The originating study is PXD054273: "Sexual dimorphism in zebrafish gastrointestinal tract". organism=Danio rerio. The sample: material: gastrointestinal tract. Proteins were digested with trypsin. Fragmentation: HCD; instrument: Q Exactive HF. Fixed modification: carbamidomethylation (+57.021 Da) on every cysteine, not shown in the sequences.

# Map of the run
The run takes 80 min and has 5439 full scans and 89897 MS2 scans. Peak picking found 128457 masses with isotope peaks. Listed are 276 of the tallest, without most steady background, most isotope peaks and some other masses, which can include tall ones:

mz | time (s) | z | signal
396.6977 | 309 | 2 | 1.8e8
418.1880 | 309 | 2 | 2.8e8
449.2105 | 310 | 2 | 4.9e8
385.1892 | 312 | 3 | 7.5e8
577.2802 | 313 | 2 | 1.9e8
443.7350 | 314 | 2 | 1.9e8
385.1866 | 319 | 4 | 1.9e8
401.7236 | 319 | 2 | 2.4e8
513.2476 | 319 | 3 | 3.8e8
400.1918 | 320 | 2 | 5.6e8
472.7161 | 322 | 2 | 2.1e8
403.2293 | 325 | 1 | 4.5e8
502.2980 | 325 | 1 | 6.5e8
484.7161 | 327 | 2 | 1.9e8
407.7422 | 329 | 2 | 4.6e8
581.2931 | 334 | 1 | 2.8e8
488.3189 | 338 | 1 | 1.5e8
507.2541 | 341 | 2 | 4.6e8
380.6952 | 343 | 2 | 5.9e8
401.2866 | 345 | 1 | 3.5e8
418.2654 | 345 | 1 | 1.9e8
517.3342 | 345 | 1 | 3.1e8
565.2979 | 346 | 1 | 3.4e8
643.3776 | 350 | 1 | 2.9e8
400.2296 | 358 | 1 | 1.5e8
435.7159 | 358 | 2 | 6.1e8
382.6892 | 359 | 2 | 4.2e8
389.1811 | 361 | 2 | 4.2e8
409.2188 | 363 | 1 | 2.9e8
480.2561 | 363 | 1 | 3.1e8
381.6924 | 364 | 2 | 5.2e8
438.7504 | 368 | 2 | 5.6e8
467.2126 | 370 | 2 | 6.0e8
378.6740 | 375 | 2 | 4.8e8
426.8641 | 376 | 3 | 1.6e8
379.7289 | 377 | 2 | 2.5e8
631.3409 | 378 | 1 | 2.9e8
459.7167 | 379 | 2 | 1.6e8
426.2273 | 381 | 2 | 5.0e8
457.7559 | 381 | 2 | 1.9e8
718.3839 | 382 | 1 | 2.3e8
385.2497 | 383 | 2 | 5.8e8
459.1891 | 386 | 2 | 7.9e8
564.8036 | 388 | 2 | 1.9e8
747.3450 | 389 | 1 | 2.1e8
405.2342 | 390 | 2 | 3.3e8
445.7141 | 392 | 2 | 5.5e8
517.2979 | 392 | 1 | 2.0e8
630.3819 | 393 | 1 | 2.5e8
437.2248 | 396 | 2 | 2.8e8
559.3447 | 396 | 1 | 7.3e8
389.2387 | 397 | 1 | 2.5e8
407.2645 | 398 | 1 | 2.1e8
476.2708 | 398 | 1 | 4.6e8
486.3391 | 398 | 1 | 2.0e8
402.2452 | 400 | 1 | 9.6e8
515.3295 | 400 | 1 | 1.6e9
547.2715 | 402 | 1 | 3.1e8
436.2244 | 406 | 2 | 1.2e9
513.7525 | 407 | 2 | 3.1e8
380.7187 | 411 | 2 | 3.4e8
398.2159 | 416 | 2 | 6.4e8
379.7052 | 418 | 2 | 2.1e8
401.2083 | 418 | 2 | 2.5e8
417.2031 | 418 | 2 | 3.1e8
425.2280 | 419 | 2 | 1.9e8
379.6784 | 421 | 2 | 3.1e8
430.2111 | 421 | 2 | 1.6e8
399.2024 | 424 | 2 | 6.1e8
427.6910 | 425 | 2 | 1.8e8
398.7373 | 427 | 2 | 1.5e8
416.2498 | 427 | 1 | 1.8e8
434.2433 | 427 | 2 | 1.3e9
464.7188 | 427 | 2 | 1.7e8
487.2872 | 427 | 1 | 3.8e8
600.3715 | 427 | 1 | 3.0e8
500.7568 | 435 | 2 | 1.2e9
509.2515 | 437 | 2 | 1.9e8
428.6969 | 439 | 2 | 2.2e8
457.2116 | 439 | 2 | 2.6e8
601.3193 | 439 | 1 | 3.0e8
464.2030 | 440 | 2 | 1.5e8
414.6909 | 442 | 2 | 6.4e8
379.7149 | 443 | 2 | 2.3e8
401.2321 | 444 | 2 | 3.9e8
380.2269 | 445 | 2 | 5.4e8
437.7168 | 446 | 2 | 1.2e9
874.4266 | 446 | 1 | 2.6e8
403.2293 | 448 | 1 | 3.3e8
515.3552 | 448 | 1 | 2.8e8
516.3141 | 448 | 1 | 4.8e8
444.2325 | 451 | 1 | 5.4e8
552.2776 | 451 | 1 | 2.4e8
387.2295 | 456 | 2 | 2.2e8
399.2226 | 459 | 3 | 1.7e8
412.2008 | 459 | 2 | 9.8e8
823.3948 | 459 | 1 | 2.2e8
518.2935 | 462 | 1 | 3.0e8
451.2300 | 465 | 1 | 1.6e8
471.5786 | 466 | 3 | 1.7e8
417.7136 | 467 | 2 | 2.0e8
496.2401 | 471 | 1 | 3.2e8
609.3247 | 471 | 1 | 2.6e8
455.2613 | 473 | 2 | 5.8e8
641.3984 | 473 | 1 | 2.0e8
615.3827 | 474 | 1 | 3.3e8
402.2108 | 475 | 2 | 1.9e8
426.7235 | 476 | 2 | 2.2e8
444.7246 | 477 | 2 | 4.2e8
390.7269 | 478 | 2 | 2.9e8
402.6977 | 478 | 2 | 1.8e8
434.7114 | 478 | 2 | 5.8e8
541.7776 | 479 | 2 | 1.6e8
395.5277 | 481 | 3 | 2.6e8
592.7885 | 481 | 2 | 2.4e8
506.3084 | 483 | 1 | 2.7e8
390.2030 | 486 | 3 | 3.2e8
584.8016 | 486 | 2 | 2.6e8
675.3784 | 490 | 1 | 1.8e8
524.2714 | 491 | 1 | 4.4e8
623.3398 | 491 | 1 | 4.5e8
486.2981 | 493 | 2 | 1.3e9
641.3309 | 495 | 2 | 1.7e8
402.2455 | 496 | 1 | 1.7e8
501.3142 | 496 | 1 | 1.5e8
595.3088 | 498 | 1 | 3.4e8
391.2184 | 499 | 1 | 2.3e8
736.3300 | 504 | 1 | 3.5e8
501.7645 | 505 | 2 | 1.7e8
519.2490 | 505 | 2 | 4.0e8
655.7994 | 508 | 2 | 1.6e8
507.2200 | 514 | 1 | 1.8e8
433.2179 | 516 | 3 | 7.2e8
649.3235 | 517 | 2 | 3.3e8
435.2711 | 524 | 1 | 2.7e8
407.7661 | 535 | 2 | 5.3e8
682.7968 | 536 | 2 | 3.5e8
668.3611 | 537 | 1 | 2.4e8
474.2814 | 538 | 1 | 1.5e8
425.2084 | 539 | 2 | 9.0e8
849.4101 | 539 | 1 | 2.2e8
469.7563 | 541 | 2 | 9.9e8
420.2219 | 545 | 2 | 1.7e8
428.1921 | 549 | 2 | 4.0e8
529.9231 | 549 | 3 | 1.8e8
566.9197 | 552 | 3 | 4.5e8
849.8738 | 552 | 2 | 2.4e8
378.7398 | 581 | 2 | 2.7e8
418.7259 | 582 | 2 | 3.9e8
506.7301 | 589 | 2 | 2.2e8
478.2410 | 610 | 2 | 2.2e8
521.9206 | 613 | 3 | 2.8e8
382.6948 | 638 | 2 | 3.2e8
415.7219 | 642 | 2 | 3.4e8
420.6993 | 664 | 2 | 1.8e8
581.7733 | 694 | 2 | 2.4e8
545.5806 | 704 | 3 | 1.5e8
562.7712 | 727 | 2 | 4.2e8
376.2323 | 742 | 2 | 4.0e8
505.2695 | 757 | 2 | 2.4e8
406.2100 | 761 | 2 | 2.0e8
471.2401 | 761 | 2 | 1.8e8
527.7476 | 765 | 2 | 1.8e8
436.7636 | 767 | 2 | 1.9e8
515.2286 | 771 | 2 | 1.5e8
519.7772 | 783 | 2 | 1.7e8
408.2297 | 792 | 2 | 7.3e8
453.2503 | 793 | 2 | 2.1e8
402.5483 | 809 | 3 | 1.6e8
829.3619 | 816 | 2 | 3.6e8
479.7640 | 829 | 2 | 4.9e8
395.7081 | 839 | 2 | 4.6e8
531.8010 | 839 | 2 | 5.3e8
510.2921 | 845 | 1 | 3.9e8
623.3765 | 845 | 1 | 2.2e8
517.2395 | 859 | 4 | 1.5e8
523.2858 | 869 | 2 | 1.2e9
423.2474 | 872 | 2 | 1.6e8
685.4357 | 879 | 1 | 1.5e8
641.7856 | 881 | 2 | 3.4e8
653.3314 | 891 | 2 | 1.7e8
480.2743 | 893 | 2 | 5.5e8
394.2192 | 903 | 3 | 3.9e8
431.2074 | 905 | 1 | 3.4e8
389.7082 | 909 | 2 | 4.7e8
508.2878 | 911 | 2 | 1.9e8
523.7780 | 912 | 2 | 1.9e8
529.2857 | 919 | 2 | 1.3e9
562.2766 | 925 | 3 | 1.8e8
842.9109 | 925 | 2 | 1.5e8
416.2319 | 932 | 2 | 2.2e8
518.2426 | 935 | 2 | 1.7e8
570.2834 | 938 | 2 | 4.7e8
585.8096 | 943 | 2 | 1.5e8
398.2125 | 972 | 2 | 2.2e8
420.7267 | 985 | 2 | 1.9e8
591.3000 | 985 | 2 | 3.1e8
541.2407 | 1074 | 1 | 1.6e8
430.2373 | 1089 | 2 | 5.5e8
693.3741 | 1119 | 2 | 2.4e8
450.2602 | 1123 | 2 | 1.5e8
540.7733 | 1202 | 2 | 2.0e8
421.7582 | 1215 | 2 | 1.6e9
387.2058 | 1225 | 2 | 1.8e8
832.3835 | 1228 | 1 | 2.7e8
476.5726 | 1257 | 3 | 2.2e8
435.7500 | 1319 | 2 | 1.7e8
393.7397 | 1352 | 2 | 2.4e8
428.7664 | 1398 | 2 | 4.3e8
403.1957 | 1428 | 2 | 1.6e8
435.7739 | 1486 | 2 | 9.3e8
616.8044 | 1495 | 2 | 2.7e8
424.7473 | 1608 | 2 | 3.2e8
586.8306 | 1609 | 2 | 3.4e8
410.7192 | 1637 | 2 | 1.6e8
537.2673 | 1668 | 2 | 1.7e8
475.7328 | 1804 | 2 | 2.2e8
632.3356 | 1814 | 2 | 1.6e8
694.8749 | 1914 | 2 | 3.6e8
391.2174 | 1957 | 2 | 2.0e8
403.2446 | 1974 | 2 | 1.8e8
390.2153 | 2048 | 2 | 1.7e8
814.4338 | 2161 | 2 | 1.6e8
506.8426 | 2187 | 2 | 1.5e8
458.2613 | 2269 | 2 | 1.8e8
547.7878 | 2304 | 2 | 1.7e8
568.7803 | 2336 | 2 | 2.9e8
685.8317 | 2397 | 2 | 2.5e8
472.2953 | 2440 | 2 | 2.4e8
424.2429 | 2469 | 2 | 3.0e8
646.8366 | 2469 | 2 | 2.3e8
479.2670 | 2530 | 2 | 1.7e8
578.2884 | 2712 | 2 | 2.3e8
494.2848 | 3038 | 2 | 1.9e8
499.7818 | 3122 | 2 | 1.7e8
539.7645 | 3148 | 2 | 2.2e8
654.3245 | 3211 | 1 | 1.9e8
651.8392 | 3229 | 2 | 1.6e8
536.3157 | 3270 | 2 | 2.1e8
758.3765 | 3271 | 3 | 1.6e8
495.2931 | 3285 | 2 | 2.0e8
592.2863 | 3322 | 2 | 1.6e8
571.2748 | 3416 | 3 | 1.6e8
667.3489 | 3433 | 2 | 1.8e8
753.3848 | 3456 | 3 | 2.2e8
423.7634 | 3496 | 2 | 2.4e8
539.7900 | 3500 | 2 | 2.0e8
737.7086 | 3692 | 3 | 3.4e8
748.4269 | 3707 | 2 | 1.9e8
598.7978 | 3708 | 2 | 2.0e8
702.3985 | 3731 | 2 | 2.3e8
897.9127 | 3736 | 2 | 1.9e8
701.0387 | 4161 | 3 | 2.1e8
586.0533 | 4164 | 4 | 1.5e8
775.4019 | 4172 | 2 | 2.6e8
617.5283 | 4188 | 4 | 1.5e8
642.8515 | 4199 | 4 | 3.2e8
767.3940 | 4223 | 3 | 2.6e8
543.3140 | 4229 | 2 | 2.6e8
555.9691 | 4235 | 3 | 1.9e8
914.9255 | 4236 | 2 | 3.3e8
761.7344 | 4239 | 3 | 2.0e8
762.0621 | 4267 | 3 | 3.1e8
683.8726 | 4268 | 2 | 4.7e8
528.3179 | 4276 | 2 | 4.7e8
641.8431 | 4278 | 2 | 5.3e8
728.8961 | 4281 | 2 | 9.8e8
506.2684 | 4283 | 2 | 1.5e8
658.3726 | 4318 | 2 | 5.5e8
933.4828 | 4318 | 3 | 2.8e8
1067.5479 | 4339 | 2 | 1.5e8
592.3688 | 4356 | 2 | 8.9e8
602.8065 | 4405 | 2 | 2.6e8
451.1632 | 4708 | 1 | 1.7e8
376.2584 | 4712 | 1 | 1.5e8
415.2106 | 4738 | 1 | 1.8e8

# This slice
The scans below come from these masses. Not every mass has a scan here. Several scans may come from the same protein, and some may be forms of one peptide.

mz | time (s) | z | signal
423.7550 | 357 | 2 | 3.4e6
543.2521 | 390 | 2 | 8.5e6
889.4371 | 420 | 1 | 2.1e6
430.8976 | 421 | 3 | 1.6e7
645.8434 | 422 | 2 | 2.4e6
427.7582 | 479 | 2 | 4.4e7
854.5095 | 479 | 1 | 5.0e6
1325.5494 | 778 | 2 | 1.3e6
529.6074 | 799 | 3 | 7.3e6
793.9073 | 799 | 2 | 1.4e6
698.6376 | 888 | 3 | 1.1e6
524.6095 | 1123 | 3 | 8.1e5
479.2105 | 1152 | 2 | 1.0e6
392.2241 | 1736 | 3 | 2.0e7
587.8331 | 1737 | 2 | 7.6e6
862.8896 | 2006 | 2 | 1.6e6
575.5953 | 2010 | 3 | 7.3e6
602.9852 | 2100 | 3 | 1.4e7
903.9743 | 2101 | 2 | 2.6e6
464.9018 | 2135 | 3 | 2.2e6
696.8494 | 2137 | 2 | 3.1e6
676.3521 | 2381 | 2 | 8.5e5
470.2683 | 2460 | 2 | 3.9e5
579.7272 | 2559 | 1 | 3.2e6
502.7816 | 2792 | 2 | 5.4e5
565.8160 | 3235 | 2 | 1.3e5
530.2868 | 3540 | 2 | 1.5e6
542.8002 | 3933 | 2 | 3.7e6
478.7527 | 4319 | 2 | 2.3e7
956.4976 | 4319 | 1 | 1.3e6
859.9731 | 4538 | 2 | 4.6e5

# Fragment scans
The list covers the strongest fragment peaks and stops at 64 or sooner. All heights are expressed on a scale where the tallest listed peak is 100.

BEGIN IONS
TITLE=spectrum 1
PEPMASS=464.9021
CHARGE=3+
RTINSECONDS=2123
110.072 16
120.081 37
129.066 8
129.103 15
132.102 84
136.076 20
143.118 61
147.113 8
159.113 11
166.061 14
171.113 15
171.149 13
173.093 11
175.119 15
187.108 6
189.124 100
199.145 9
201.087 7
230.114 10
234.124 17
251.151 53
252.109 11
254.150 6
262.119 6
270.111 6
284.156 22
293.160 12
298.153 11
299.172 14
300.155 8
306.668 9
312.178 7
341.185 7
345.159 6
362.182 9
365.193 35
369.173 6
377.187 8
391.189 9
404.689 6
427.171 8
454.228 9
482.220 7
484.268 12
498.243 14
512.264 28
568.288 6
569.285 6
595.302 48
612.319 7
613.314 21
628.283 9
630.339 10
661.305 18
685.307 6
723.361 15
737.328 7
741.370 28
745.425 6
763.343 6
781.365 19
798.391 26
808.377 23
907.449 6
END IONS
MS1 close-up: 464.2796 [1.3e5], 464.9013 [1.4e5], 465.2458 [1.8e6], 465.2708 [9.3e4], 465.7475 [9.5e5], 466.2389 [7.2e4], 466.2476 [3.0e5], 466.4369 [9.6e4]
Identified fragments:
175.119	y1 +R
312.178	y2 +H
498.243	y4 +GE
661.305	y5 +Y
808.377	y6 +F
404.689	y6²⁺
907.449	y7 +V
454.228	y7²⁺
201.087	b2 +EA
270.111	b3-H2O
369.173	b4-H2O
173.093	a2
110.072	imm(H)
120.081	imm(F)
136.076	imm(Y)
First choice: EASVVVFYGEHR
Estimated probability: 0.99
Source protein: Amine oxidase (aoc2, A0A8M1N4I9)

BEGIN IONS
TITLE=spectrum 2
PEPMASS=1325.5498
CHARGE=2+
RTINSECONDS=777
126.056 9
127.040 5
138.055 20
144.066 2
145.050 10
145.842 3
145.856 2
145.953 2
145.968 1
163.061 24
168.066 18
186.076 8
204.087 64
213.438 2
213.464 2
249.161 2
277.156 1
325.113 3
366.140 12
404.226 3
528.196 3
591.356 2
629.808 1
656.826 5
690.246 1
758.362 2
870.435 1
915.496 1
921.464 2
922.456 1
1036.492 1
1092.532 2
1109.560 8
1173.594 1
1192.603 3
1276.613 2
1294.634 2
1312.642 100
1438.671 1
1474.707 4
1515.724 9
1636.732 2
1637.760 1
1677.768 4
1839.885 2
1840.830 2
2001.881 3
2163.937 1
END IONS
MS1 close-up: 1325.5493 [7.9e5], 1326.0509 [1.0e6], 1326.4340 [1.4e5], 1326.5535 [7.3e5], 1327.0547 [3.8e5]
Identified fragments:
404.226	y3 +TQR
277.156	b2 +YI
249.161	a2
138.055	ox HexNAc fragment
144.066	ox HexNAc fragment
168.066	ox HexNAc-2H2O
186.076	ox HexNAc-H2O
204.087	ox HexNAc
366.140	ox HexHexNAc
528.196	ox Hex2HexNAc
656.826	Y1²⁺
758.362	Y2²⁺
1109.560	Y0
1312.642	Y1
1515.724	Y2
1677.768	Y3
2001.881	Y5
First choice: YIDTN[+1540.5285]VTQR
Estimated probability: 0.90
Source protein: Amine oxidase (aoc2, A0A8M1N4I9)

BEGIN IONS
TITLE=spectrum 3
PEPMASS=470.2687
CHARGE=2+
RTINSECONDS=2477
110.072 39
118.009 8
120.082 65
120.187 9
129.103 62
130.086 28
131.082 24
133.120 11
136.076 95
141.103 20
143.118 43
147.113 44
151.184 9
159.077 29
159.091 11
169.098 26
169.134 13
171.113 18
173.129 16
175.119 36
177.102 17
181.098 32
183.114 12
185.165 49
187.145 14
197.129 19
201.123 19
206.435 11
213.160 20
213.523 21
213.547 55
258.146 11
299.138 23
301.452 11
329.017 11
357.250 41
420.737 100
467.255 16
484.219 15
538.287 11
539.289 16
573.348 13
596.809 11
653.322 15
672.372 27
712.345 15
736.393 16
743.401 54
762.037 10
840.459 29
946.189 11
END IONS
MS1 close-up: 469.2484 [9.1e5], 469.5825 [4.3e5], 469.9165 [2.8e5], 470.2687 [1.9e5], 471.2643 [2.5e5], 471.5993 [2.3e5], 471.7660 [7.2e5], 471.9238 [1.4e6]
Identified fragments:
147.113	y1 +K
357.250	y3 +PL
672.372	y5 +WE
840.459	y7 +PA
420.737	y7²⁺
197.129	b2 +VP
129.103	y1-H2O
130.086	y1-NH3
169.134	a2
484.219	int(PAWE)
159.091	imm(W)
First choice: VPAWEPLK
Estimated probability: 0.95
Source protein: a variant or close relative of Interleukin enhancer-binding factor 3 homolog (ilf3, Q6NXA4)

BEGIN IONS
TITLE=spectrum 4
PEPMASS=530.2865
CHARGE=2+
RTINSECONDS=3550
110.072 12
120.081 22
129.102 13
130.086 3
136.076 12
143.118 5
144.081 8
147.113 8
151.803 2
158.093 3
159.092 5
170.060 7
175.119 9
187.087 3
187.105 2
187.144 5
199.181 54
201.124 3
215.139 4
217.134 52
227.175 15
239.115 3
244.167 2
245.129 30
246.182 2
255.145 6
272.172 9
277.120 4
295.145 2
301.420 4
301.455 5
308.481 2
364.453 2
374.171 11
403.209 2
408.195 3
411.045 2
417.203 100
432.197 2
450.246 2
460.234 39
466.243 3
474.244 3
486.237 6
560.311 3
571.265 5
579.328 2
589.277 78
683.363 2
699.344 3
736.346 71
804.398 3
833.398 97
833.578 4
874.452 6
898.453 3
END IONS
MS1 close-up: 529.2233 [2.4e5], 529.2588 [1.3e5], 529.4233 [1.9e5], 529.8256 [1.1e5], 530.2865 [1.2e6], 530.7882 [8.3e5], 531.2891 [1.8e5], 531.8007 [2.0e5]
Identified fragments:
175.119	y1 +R
272.172	y2 +P
403.209	y3 +M
460.234	y4 +G
589.277	y5 +E
295.145	y5²⁺
736.346	y6 +F
833.398	y7 +P
417.203	y7²⁺
227.175	b2 +LL
158.093	y1-NH3
255.145	y2-NH3
571.265	y5-H2O
408.195	y7-H2O²⁺
199.181	a2
217.134	int(PF-CO)
245.129	int(PF)
277.120	int(FE)
374.171	int(PFE)
120.081	imm(F)
First choice: LLPFEGMPR
Estimated probability: 0.99
Source protein: Amine oxidase (aoc2, A0A8M1N4I9)

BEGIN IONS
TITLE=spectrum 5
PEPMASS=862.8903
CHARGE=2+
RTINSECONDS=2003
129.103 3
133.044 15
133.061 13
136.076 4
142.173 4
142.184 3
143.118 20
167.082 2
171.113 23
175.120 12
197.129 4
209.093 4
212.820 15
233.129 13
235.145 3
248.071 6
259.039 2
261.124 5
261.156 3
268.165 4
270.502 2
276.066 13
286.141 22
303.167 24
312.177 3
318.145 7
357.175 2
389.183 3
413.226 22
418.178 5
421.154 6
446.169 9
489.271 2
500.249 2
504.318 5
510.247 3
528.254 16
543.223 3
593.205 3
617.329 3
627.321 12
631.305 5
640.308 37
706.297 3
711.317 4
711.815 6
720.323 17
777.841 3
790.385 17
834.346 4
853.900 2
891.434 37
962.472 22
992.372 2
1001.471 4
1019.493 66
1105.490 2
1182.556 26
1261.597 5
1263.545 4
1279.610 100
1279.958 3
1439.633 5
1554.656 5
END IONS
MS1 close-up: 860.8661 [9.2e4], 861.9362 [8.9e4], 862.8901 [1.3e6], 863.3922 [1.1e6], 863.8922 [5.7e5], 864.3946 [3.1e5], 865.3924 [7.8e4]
Identified fragments:
175.120	y1 +R
312.177	y2 +H
413.226	y3 +T
528.254	y4 +D
627.321	y5 +V
790.385	y6 +Y
891.434	y7 +T
962.472	y8 +A
1019.493	y9 +G
510.247	y9²⁺
1182.556	y10 +Y
1279.610	y11 +P
640.308	y11²⁺
1439.633	y12 +C
720.323	y12²⁺
1554.656	y13 +D
777.841	y13²⁺
171.113	b2 +GI
286.141	b3 +D
446.169	b4 +C
543.223	b5 +P
834.346	b8 +YGA
1001.471	y9-H2O
1261.597	y11-H2O
631.305	y11-H2O²⁺
711.317	y12-H2O²⁺
711.815	y12-NH3²⁺
143.118	a2
418.178	a4
233.129	int(PY-CO)
248.071	int(DC-CO)
261.124	int(PY)
276.066	int(DC)
318.145	int(PYG)
389.183	int(PYGA)
421.154	int(CPY)
133.044	imm(C(cam))
136.076	imm(Y)
First choice: GIDCPYGATYVDTHR
Estimated probability: 0.99
Source protein: Amine oxidase (aoc2, A0A8M1N4I9)

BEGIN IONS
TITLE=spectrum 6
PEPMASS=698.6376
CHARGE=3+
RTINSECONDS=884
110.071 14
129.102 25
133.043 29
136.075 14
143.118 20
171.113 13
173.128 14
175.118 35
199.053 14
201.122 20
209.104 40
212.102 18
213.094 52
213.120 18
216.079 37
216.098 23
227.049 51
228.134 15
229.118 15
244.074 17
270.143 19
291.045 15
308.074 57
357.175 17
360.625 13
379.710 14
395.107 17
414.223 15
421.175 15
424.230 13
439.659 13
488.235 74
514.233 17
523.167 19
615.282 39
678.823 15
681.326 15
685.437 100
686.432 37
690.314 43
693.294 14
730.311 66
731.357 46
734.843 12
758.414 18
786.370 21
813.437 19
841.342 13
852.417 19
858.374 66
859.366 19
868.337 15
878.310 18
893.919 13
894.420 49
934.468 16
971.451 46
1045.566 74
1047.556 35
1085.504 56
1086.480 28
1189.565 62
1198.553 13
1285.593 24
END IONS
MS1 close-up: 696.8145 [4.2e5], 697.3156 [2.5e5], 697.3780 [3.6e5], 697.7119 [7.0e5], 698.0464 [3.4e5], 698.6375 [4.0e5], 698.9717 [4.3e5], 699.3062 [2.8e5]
Identified fragments:
175.118	y1 +R
514.233	y4 +HSD
615.282	y5 +T
730.311	y6 +D
858.374	y7 +Q
971.451	y8 +L
1085.504	y9 +N
1285.593	y11 +SL
678.823	y12²⁺ +A
786.370	y14²⁺ +SQ
893.919	y16²⁺ +SQ
308.074	b2 +CM[+15.9949]
395.107	b3 +S
523.167	b4 +Q
859.366	b15²⁺
841.342	y7-NH3
421.175	y7-NH3²⁺
244.074	b2-CH4SO
878.310	b8-H2O
133.043	a1
357.175	int(LQD)
110.071	imm(H)
First choice: CM[+15.9949]SQSQASLNLQDTHSDR
Estimated probability: 0.99
Source protein: Amine oxidase (aoc2, A0A8M1N4I9)

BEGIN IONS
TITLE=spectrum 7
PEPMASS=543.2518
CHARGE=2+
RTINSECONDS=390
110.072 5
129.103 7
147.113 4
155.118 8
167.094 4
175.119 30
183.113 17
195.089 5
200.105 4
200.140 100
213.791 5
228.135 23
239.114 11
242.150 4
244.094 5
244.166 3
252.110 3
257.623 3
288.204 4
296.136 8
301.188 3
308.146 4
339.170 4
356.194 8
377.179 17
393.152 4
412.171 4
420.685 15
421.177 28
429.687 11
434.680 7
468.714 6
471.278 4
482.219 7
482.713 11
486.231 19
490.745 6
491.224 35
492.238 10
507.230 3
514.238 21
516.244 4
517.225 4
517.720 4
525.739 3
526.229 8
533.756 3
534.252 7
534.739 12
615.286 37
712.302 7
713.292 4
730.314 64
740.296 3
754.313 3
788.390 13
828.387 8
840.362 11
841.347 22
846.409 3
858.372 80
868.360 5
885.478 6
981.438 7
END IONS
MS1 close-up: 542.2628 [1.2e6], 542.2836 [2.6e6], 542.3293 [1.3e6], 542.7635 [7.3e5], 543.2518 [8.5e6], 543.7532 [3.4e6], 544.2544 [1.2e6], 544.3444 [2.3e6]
Against scan 6, the neutral mass is about 1008.40 Da lighter. The peaks in common include that scan's y1, y4, y5, y6 and y7.
Identified fragments:
175.119	y1 +R
377.179	y3 +SD
514.238	y4 +H
257.623	y4²⁺
615.286	y5 +T
308.146	y5²⁺
730.314	y6 +D
858.372	y7 +Q
429.687	y7²⁺
486.231	y8²⁺ +L
228.135	b2 +NL
356.194	b3 +Q
712.302	y6-H2O
713.292	y6-NH3
840.362	y7-H2O
841.347	y7-NH3
420.685	y7-H2O²⁺
421.177	y7-NH3²⁺
339.170	b3-NH3
200.140	a2
534.252	precursor-H2O²⁺
534.739	precursor-NH3²⁺
239.114	int(TH)
242.150	int(LQ)
244.094	int(QD)
110.072	imm(H)
First choice: NLQDTHSDR
Estimated probability: 0.99
Source protein: Amine oxidase (aoc2, A0A8M1N4I9)

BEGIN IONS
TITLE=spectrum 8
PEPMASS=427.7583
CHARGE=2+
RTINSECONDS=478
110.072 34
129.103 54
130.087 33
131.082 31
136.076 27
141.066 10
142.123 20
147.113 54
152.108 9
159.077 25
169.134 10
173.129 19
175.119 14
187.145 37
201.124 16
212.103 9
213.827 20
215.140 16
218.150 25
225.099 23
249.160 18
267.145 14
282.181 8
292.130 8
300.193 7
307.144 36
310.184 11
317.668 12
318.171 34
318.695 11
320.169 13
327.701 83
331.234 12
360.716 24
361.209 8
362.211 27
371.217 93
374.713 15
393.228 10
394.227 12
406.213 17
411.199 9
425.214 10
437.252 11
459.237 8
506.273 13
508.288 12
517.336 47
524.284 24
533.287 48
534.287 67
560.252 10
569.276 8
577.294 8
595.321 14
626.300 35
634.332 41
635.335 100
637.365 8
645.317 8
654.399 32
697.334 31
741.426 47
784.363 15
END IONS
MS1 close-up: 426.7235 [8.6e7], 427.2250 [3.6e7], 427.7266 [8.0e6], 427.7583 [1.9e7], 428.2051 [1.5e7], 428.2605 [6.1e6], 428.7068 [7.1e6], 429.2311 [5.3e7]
Identified fragments:
147.113	y1 +K
218.150	y2 +A
331.234	y3 +L
517.336	y5 +SV
654.399	y6 +H
327.701	y6²⁺
741.426	y7 +S
371.217	y7²⁺
201.124	b2 +IS
425.214	b4 +HS
524.284	b5 +V
637.365	b6 +L
129.103	y1-H2O
130.087	y1-NH3
318.695	y6-H2O²⁺
362.211	y7-H2O²⁺
320.169	b3-H2O
506.273	b5-H2O
173.129	a2
310.184	a3
282.181	int(SVL-H2O)
300.193	int(SVL)
411.199	int(SHSV)
437.252	int(HSVL)
110.072	imm(H)
First choice: ISHSVLAK
Estimated probability: 0.99
Source protein: Amine oxidase (aoc2, A0A8M1N4I9)

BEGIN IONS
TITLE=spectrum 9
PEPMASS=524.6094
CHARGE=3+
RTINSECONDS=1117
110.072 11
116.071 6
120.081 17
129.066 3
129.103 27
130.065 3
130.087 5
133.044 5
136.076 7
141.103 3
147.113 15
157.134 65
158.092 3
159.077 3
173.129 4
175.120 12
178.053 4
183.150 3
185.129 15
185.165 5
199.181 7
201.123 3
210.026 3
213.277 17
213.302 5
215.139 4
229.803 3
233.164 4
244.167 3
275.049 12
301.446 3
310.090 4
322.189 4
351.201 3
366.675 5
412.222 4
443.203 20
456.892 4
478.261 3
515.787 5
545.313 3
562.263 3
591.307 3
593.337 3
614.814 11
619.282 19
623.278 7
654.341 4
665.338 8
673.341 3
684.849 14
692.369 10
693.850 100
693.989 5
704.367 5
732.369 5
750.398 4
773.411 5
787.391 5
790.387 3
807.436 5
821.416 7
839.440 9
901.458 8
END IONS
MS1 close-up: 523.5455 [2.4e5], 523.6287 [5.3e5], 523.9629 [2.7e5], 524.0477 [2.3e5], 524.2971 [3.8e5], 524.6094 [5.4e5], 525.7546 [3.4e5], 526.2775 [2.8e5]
Identified fragments:
175.120	y1 +R
545.313	y5
901.458	y9
614.814	y12²⁺ +GNR
665.338	y13²⁺ +T
693.850	y14²⁺ +G
750.398	y15²⁺ +I
185.129	b2 +AI
158.092	y1-NH3
684.849	y14-H2O²⁺
157.134	a2
129.066	int(GA)
159.077	int(GT)
First choice: AIGTGNRPMGAGEALR picked at isotope +1
Estimated probability: 0.90
Source protein: Interleukin enhancer-binding factor 3 homolog (ilf3, Q6NXA4)

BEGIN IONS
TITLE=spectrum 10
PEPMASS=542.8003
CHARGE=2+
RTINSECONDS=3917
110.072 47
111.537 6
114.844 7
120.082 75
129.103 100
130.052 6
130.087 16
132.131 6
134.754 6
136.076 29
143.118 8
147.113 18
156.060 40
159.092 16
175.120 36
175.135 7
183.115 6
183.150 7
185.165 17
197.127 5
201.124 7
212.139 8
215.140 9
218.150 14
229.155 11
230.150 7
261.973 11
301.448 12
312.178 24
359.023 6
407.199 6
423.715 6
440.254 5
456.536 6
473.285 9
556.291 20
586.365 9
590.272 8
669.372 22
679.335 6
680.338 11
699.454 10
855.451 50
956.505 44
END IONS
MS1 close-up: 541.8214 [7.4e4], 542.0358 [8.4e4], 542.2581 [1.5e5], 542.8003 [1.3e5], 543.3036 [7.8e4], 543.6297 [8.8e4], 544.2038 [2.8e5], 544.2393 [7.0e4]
Identified fragments:
175.120	y1 +R
556.291	y4 +SFF
669.372	y5 +I
855.451	y6 +W
956.505	y7 +T
230.150	b2 +KT
212.139	b2-H2O
120.082	imm(F)
159.092	imm(W)
First choice: KTWISFFR
Estimated probability: 0.95
Source protein: Amine oxidase (aoc2, A0A8M1N4I9)

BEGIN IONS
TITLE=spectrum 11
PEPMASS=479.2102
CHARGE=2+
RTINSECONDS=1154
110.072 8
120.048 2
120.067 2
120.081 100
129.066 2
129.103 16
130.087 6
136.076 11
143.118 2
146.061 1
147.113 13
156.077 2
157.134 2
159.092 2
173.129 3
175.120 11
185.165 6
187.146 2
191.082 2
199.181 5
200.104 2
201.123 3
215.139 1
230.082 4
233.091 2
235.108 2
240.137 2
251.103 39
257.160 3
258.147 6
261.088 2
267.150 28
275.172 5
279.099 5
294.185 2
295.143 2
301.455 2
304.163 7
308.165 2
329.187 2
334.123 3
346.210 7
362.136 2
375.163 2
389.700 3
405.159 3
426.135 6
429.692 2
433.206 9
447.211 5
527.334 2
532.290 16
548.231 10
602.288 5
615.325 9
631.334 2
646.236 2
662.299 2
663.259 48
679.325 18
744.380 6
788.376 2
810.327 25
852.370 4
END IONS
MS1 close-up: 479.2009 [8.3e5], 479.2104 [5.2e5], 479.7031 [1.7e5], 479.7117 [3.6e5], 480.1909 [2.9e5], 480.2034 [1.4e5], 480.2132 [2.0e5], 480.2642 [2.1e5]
Identified fragments:
147.113	y1 +K
275.172	y2 +Q
346.210	y3 +A
532.290	y4 +W
679.325	y5 +M[+15.9949]
279.099	b2 +DY
426.135	b3 +M[+15.9949]
129.103	y1-H2O
130.087	y1-NH3
257.160	y2-H2O
258.147	y2-NH3
329.187	y3-NH3
615.325	y5-CH4SO
662.299	y5-NH3
261.088	b2-H2O
362.136	b3-CH4SO
251.103	a2
447.211	precursor-CH4SO²⁺
405.159	int(M[+15.9949]WA)
136.076	imm(Y)
159.092	imm(W)
First choice: DYM[+15.9949]WAQK
Estimated probability: 0.99
Source protein: Amine oxidase (aoc2, A0A8M1N4I9)

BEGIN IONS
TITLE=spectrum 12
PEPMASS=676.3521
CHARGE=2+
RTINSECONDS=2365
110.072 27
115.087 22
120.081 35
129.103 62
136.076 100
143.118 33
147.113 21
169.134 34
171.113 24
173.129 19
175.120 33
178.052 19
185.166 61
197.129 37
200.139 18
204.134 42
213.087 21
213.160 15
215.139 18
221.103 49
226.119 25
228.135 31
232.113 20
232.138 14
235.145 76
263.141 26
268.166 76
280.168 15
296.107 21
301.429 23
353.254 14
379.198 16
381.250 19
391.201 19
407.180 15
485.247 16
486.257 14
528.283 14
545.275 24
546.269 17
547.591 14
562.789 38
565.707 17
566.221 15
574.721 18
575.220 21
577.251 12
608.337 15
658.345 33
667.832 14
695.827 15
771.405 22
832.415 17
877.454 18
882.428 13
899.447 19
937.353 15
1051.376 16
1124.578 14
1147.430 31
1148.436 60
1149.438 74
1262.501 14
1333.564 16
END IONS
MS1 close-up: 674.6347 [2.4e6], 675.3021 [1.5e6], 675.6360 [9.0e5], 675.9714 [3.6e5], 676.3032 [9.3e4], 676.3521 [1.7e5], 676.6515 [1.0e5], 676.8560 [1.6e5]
Identified fragments:
147.113	y1 +K
204.134	y2 +G
608.337	y5 +YLQ
771.405	y6 +Y
1124.578	y9 +PQQ
562.789	y9²⁺
171.113	b2 +GL
228.135	b3 +G
129.103	y1-H2O
882.428	y7-NH3
143.118	a2
200.139	a3
667.832	precursor-NH3²⁺
268.166	int(LGP)
136.076	imm(Y)
First choice: GLGPQQYYLQGK
Estimated probability: 0.99
Source protein: Amine oxidase (aoc2, A0A8M1N4I9)

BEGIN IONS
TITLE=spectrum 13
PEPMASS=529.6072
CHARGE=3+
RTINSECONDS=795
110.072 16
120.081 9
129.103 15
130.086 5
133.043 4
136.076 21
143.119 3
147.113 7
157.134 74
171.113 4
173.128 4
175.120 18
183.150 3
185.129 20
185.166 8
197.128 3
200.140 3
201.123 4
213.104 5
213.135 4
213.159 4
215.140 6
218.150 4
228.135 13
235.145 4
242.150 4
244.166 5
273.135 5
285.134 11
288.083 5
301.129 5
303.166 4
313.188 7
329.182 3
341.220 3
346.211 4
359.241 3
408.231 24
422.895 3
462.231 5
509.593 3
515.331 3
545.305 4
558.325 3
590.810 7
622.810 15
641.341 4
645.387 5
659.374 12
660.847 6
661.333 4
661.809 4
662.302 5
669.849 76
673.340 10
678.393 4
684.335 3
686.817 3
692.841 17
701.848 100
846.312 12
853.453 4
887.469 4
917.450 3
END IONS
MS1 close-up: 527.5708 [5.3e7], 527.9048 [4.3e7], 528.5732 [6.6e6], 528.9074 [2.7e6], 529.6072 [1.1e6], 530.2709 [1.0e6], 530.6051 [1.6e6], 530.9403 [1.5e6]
Identified fragments:
175.120	y1 +R
359.241	y3 +AL
545.305	y5 +GE
917.450	y9
622.810	y12²⁺ +GNR
673.340	y13²⁺ +T
701.848	y14²⁺ +G
185.129	b2 +AI
242.150	b3 +G
853.453	y9-CH4SO
590.810	y12-CH4SO²⁺
641.341	y13-CH4SO²⁺
669.849	y14-CH4SO²⁺
692.841	y14-H2O²⁺
157.134	a2
143.119	int(IG-CO)
171.113	int(IG)
329.182	int(IGTG)
First choice: AIGTGNRPM[+15.9949]GAGEALR
Estimated probability: 0.90
Source protein: Interleukin enhancer-binding factor 3 homolog (ilf3, Q6NXA4)

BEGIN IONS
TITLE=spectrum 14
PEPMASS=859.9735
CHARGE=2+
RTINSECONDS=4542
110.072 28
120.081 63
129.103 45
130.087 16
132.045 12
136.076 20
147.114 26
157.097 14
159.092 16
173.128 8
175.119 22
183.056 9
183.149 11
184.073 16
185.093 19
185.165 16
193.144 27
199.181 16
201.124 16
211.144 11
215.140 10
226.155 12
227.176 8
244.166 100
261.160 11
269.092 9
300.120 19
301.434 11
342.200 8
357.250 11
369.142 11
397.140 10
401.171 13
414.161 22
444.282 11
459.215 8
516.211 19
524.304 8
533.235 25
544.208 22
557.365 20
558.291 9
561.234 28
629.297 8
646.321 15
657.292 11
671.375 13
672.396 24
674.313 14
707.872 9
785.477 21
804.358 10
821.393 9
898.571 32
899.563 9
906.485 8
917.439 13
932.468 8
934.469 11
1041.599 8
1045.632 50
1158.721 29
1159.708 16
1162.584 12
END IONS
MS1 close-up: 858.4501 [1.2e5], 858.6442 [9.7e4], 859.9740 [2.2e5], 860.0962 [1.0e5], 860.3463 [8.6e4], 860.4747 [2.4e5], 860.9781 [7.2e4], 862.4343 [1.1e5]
Identified fragments:
147.114	y1 +K
244.166	y2 +P
357.250	y3 +L
444.282	y4 +S
557.365	y5 +L
672.396	y6 +D
785.477	y7 +I
898.571	y8 +L
1045.632	y9 +F
1158.721	y10 +L
185.093	b2 +PS
300.120	b3 +D
414.161	b4 +N
561.234	b5 +F
674.313	b6 +L
821.393	b7 +F
934.469	b8 +L
1162.584	b10 +ID
129.103	y1-H2O
130.087	y1-NH3
226.155	y2-H2O
397.140	b4-NH3
544.208	b5-NH3
657.292	b6-NH3
804.358	b7-NH3
917.439	b8-NH3
157.097	a2
533.235	a5
646.321	a6
173.128	int(LS-CO)
183.149	int(LP-CO)
199.181	int(LI-CO)
201.124	int(LS)
211.144	int(LP)
227.176	int(LI)
261.160	int(FL)
120.081	imm(F)
First choice: PSDNFLFLIDLSLPK
Estimated probability: 0.99
Source protein: Amine oxidase (aoc2, A0A8M1N4I9)

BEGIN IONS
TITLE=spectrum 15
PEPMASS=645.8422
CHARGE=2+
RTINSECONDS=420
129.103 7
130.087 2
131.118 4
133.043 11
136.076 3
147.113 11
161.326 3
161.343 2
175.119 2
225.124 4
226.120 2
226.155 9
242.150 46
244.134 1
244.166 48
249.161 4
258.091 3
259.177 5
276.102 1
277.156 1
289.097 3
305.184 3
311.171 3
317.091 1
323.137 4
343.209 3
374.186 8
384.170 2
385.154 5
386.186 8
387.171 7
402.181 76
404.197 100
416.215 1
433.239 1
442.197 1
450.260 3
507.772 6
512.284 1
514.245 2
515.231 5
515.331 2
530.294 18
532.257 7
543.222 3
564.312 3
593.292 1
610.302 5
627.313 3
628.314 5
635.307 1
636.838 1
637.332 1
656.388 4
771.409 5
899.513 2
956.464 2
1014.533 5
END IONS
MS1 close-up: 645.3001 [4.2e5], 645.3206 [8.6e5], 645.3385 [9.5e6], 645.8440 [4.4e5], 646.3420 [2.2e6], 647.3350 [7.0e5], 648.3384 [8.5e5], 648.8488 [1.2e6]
Identified fragments:
175.119	y1 +R
343.209	y3 +PA
656.388	y6 +GQK
771.409	y7 +D
899.513	y8 +K
450.260	y8²⁺
1014.533	y9 +D
507.772	y9²⁺
564.312	y10²⁺ +L
277.156	b2 +YL
635.307	b5 +DKD
402.181	b7-NH3²⁺
249.161	a2
636.838	precursor-H2O²⁺
637.332	precursor-NH3²⁺
136.076	imm(Y)
First choice: YLDKDGQKPAR
Estimated probability: 0.99
Source protein: Amine oxidase (aoc2, A0A8M1N4I9)

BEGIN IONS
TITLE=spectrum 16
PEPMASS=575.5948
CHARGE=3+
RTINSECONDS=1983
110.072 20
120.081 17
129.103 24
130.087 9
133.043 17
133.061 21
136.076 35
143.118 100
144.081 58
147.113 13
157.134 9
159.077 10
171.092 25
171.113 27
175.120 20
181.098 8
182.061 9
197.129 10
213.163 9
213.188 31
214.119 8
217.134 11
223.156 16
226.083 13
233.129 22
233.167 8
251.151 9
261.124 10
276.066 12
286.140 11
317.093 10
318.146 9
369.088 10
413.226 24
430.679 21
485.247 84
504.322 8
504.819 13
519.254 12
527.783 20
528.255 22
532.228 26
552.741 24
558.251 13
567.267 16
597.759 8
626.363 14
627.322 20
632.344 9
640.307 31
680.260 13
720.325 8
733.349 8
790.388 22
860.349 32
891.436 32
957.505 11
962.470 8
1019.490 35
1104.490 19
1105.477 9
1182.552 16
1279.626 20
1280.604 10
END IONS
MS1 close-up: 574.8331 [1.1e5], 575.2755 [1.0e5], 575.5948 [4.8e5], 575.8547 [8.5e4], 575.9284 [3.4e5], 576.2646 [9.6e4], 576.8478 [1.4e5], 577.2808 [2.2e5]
Same neutral mass as scan 5, in a different charge state and at about the same time. Shared peaks include that scan's y5, y6, y7, y8, y9, y10, y11²⁺ and y12²⁺.
Identified fragments:
175.120	y1 +R
413.226	y3 +TH
528.255	y4 +D
627.322	y5 +V
790.388	y6 +Y
891.436	y7 +T
962.470	y8 +A
1019.490	y9 +G
1182.552	y10 +Y
640.307	y11²⁺ +P
720.325	y12²⁺ +C
171.113	b2 +GI
286.140	b3 +D
143.118	a2
318.146	int(PYG)
110.072	imm(H)
133.043	imm(C(cam))
136.076	imm(Y)
First choice: GIDCPYGATYVDTHR
Estimated probability: 0.99
Source protein: Amine oxidase (aoc2, A0A8M1N4I9)

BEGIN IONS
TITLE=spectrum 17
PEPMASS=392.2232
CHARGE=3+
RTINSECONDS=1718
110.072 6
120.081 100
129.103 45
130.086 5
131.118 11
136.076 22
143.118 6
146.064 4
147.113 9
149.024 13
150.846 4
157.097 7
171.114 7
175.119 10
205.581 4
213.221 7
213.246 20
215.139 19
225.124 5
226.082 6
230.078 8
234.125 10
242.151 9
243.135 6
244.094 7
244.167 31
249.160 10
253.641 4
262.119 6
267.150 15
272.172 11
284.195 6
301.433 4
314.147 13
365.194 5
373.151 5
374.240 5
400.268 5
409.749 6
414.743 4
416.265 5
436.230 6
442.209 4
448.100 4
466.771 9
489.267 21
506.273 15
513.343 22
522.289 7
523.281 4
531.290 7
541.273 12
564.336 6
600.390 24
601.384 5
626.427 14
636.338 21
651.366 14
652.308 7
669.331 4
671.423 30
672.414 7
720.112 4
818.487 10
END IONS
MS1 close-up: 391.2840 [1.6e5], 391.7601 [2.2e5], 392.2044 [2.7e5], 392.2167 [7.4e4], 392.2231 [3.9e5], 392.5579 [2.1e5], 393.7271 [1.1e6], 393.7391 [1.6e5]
Identified fragments:
175.119	y1 +R
272.172	y2 +P
400.268	y3 +K
600.390	y5 +SL
671.423	y6 +A
818.487	y7 +F
409.749	y7²⁺
466.771	y8²⁺ +N
531.290	y9²⁺ +E
243.135	b2 +IE
522.289	y9-H2O²⁺
225.124	b2-H2O
215.139	a2
120.081	imm(F)
First choice: IENFASLKPR
Estimated probability: 0.99
Source protein: Amine oxidase (aoc2, A0A8M1N4I9)

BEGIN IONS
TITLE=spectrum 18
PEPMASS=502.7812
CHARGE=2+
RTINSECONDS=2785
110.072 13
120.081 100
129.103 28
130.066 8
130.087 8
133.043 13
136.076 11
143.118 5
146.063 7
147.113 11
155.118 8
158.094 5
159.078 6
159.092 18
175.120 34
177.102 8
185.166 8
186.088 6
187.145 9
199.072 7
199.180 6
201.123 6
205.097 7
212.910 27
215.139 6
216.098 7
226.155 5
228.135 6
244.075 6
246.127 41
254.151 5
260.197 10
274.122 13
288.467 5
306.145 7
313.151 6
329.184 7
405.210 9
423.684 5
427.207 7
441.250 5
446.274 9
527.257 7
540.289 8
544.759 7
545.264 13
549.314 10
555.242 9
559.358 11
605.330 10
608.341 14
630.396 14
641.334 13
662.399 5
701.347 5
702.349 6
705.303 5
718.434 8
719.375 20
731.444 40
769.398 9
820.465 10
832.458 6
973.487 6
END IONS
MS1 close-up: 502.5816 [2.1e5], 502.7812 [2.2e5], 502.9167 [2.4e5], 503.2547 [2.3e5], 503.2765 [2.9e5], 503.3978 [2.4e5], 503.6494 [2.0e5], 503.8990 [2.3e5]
Identified fragments:
175.120	y1 +R
446.274	y4 +ASL
559.358	y5 +L
630.396	y6 +A
731.444	y7 +T
274.122	b2 +CL
158.094	y1-NH3
133.043	a1
246.127	a2
First choice: CLTALASLR
Estimated probability: 0.99
Source protein: Interleukin enhancer-binding factor 3 homolog (ilf3, Q6NXA4)

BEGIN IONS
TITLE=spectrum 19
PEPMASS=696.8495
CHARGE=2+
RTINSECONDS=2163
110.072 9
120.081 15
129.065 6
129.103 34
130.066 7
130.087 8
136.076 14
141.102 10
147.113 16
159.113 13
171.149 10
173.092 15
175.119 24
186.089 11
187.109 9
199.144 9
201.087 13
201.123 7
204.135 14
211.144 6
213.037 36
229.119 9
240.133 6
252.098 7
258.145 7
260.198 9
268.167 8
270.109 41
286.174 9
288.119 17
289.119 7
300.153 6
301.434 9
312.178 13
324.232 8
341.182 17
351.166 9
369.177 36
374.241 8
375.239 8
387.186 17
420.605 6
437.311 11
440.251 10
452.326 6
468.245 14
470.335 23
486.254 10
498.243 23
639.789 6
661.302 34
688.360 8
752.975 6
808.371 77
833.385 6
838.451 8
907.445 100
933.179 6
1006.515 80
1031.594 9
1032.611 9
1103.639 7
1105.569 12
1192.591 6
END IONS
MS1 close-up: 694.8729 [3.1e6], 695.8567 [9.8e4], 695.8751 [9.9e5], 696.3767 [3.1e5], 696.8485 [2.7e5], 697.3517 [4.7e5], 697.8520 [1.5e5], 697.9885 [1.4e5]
Same neutral mass as scan 1, in a different charge state. Shared peaks include that scan's b2, y1, y2, y4, y5, y6 and y7.
Identified fragments:
175.119	y1 +R
312.178	y2 +H
498.243	y4 +GE
661.302	y5 +Y
808.371	y6 +F
907.445	y7 +V
1006.515	y8 +V
1105.569	y9 +V
1192.591	y10 +S
201.087	b2 +EA
288.119	b3 +S
387.186	b4 +V
486.254	b5 +V
270.109	b3-H2O
369.177	b4-H2O
468.245	b5-H2O
173.092	a2
159.113	int(SV-CO)
171.149	int(VV-CO)
187.109	int(SV)
199.144	int(VV)
240.133	int(ASV-H2O)
258.145	int(ASV)
268.167	int(SVV-H2O)
286.174	int(SVV)
110.072	imm(H)
120.081	imm(F)
136.076	imm(Y)
First choice: EASVVVFYGEHR
Estimated probability: 0.99
Source protein: Amine oxidase (aoc2, A0A8M1N4I9)

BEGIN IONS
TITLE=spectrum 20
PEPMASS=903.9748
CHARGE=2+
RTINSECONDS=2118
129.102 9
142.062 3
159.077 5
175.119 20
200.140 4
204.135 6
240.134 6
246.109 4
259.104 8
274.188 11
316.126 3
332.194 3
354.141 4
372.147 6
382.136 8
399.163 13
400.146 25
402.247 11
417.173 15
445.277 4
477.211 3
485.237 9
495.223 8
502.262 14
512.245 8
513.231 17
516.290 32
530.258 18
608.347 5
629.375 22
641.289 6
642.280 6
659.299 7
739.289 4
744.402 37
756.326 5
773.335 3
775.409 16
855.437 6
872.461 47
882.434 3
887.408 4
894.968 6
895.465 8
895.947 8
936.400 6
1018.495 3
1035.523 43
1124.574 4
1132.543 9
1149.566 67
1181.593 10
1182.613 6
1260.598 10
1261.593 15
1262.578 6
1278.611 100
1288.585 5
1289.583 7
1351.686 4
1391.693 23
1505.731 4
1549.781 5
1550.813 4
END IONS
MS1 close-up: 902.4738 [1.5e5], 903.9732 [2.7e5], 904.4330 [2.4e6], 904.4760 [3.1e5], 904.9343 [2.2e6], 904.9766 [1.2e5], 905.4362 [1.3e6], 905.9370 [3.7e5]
Relative to scan 12, this peptide measures about 455.25 Da heavier. The peaks in common include scan 12's y2, y5 and y9.
Identified fragments:
204.135	y2 +GK
332.194	y3 +Q
445.277	y4 +L
608.347	y5 +Y
1124.574	y9
1181.593	y10 +G
1351.686	y12 +GL
1549.781	y14 +PT
775.409	y14²⁺
129.102	y1-H2O
882.434	y7-NH3
240.134	b2-H2O
894.968	precursor-H2O²⁺
895.465	precursor-NH3²⁺
First choice: EKPTGLGPQQYYLQGK
Estimated probability: 0.90
Source protein: Amine oxidase (aoc2, A0A8M1N4I9)

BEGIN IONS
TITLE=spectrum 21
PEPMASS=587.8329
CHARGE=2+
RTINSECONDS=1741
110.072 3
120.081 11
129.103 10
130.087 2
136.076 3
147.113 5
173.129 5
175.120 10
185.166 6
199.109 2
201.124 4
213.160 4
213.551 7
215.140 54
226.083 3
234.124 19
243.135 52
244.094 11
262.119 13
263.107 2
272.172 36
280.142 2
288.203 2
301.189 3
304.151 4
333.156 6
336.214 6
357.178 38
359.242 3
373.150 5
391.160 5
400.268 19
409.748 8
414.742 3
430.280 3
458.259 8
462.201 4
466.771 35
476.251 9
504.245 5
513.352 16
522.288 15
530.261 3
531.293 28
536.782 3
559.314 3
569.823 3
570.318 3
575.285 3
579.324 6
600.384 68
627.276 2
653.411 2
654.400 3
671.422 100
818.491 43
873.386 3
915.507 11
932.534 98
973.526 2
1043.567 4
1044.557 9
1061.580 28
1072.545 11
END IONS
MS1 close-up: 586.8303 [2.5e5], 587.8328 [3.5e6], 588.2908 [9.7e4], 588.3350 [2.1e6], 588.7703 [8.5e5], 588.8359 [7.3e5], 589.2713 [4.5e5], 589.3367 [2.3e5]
Same neutral mass as scan 17, in a different charge state and at about the same time. Shared peaks include scan 17's y2, y3, y5, y6, y7, y7²⁺, y8²⁺ and y9²⁺.
Identified fragments:
175.120	y1 +R
272.172	y2 +P
400.268	y3 +K
513.352	y4 +L
600.384	y5 +S
671.422	y6 +A
336.214	y6²⁺
818.491	y7 +F
409.748	y7²⁺
932.534	y8 +N
466.771	y8²⁺
1061.580	y9 +E
531.293	y9²⁺
243.135	b2 +IE
357.178	b3 +N
504.245	b4 +F
575.285	b5 +A
653.411	y6-H2O
654.400	y6-NH3
915.507	y8-NH3
458.259	y8-NH3²⁺
1043.567	y9-H2O
1044.557	y9-NH3
522.288	y9-H2O²⁺
215.140	a2
476.251	a4
579.324	precursor-NH3²⁺
173.129	int(SL-CO)
201.124	int(SL)
226.083	int(EN-H2O)
234.124	int(NF-CO)
244.094	int(EN)
262.119	int(NF)
333.156	int(NFA)
373.150	int(ENF-H2O)
391.160	int(ENF)
462.201	int(ENFA)
120.081	imm(F)
First choice: IENFASLKPR
Estimated probability: 0.99
Source protein: Amine oxidase (aoc2, A0A8M1N4I9)

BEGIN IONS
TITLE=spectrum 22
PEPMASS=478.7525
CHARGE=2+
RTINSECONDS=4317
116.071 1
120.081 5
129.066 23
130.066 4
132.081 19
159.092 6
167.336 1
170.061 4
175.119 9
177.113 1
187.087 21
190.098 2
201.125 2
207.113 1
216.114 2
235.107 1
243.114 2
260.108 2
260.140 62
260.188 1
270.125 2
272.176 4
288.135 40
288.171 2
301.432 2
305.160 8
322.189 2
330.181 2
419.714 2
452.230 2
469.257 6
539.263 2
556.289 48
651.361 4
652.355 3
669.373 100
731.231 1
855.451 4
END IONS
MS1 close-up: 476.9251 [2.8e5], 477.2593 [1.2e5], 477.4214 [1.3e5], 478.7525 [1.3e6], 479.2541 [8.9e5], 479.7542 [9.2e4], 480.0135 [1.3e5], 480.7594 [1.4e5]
Compared with scan 10, this peptide measures about 128.10 Da lighter. The peaks in common include scan 10's y1, y4, y5 and y6.
Identified fragments:
175.119	y1 +R
322.189	y2 +F
469.257	y3 +F
556.289	y4 +S
669.373	y5 +I
855.451	y6 +W
288.135	b2 +TW
305.160	y2-NH3
452.230	y3-NH3
539.263	y4-NH3
651.361	y5-H2O
419.714	y6-NH3²⁺
270.125	b2-H2O
260.140	a2
201.125	int(IS)
207.113	int(SF-CO)
235.107	int(SF)
120.081	imm(F)
159.092	imm(W)
First choice: TWISFFR
Estimated probability: 0.99
Source protein: Amine oxidase (aoc2, A0A8M1N4I9)

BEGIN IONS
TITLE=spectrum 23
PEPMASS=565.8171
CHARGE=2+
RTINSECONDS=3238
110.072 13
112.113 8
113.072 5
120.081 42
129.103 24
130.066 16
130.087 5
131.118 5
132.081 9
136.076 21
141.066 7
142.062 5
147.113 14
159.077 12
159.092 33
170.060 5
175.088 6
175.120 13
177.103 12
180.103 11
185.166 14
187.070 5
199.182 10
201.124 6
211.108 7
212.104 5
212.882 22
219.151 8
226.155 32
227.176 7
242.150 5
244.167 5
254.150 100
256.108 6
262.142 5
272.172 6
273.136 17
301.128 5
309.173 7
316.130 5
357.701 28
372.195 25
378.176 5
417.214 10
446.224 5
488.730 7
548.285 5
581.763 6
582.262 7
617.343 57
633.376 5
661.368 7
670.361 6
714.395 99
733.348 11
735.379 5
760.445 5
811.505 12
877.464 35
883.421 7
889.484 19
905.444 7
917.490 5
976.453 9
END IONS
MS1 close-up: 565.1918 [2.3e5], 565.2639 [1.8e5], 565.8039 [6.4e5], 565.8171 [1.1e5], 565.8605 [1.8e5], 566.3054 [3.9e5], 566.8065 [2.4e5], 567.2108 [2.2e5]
Identified fragments:
175.120	y1 +R
548.285	y4 +LEM
661.368	y5 +L
760.445	y6 +V
889.484	y7 +E
242.150	b2 +IQ
First choice: IQEVLLEMR
Estimated probability: 0.90
Source protein: protein-tyrosine-phosphatase (ptpn1, Q7ZWI6)

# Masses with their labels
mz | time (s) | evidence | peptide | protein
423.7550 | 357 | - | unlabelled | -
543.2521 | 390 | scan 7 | NLQDTHSDR | aoc2
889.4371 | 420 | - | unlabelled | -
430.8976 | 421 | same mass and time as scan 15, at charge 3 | YLDKDGQKPAR | aoc2
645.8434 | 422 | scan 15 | YLDKDGQKPAR | aoc2
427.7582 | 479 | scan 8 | ISHSVLAK | aoc2
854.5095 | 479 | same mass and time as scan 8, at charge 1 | ISHSVLAK | aoc2
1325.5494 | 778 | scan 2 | YIDTN[+1540.5285]VTQR | aoc2
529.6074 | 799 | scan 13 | AIGTGNRPM[+15.9949]GAGEALR | ilf3
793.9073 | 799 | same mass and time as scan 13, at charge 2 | AIGTGNRPM[+15.9949]GAGEALR | ilf3
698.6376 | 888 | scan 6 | CM[+15.9949]SQSQASLNLQDTHSDR | aoc2
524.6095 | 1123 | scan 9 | AIGTGNRPMGAGEALR picked at isotope +1 | ilf3
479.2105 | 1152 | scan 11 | DYM[+15.9949]WAQK | aoc2
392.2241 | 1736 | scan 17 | IENFASLKPR | aoc2
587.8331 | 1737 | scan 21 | IENFASLKPR | aoc2
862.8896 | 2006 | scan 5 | GIDCPYGATYVDTHR | aoc2
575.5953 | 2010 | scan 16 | GIDCPYGATYVDTHR | aoc2
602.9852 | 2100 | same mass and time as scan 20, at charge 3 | EKPTGLGPQQYYLQGK | aoc2
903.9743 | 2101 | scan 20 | EKPTGLGPQQYYLQGK | aoc2
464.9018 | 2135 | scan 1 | EASVVVFYGEHR | aoc2
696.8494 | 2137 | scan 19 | EASVVVFYGEHR | aoc2
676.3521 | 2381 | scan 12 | GLGPQQYYLQGK | aoc2
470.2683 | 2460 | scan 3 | VPAWEPLK | a variant or close relative of ilf3
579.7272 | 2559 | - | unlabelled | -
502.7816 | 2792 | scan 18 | CLTALASLR | ilf3
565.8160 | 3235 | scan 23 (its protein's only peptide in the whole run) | IQEVLLEMR | ptpn1 (rests on one peptide)
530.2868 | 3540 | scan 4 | LLPFEGMPR | aoc2
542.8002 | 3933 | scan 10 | KTWISFFR | aoc2
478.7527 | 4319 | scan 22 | TWISFFR | aoc2
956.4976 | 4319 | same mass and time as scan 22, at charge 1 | TWISFFR | aoc2
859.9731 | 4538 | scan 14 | PSDNFLFLIDLSLPK | aoc2

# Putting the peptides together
- Scans 1, 2, 4, 5, 6, 7, 8, 10, 11, 12, 14, 15, 16, 17, 19, 20, 21 and 22: 15 peptides of Amine oxidase (aoc2, A0A8M1N4I9). These scans cover residues 34-51, 68-74, 78-100, 107-129, 200-208, 216-223, 284-309 and 389-412 of its 754 residues.
- Scans 3, 9, 13 and 18: 3 peptides of Interleukin enhancer-binding factor 3 homolog (ilf3, Q6NXA4) or of its close relatives.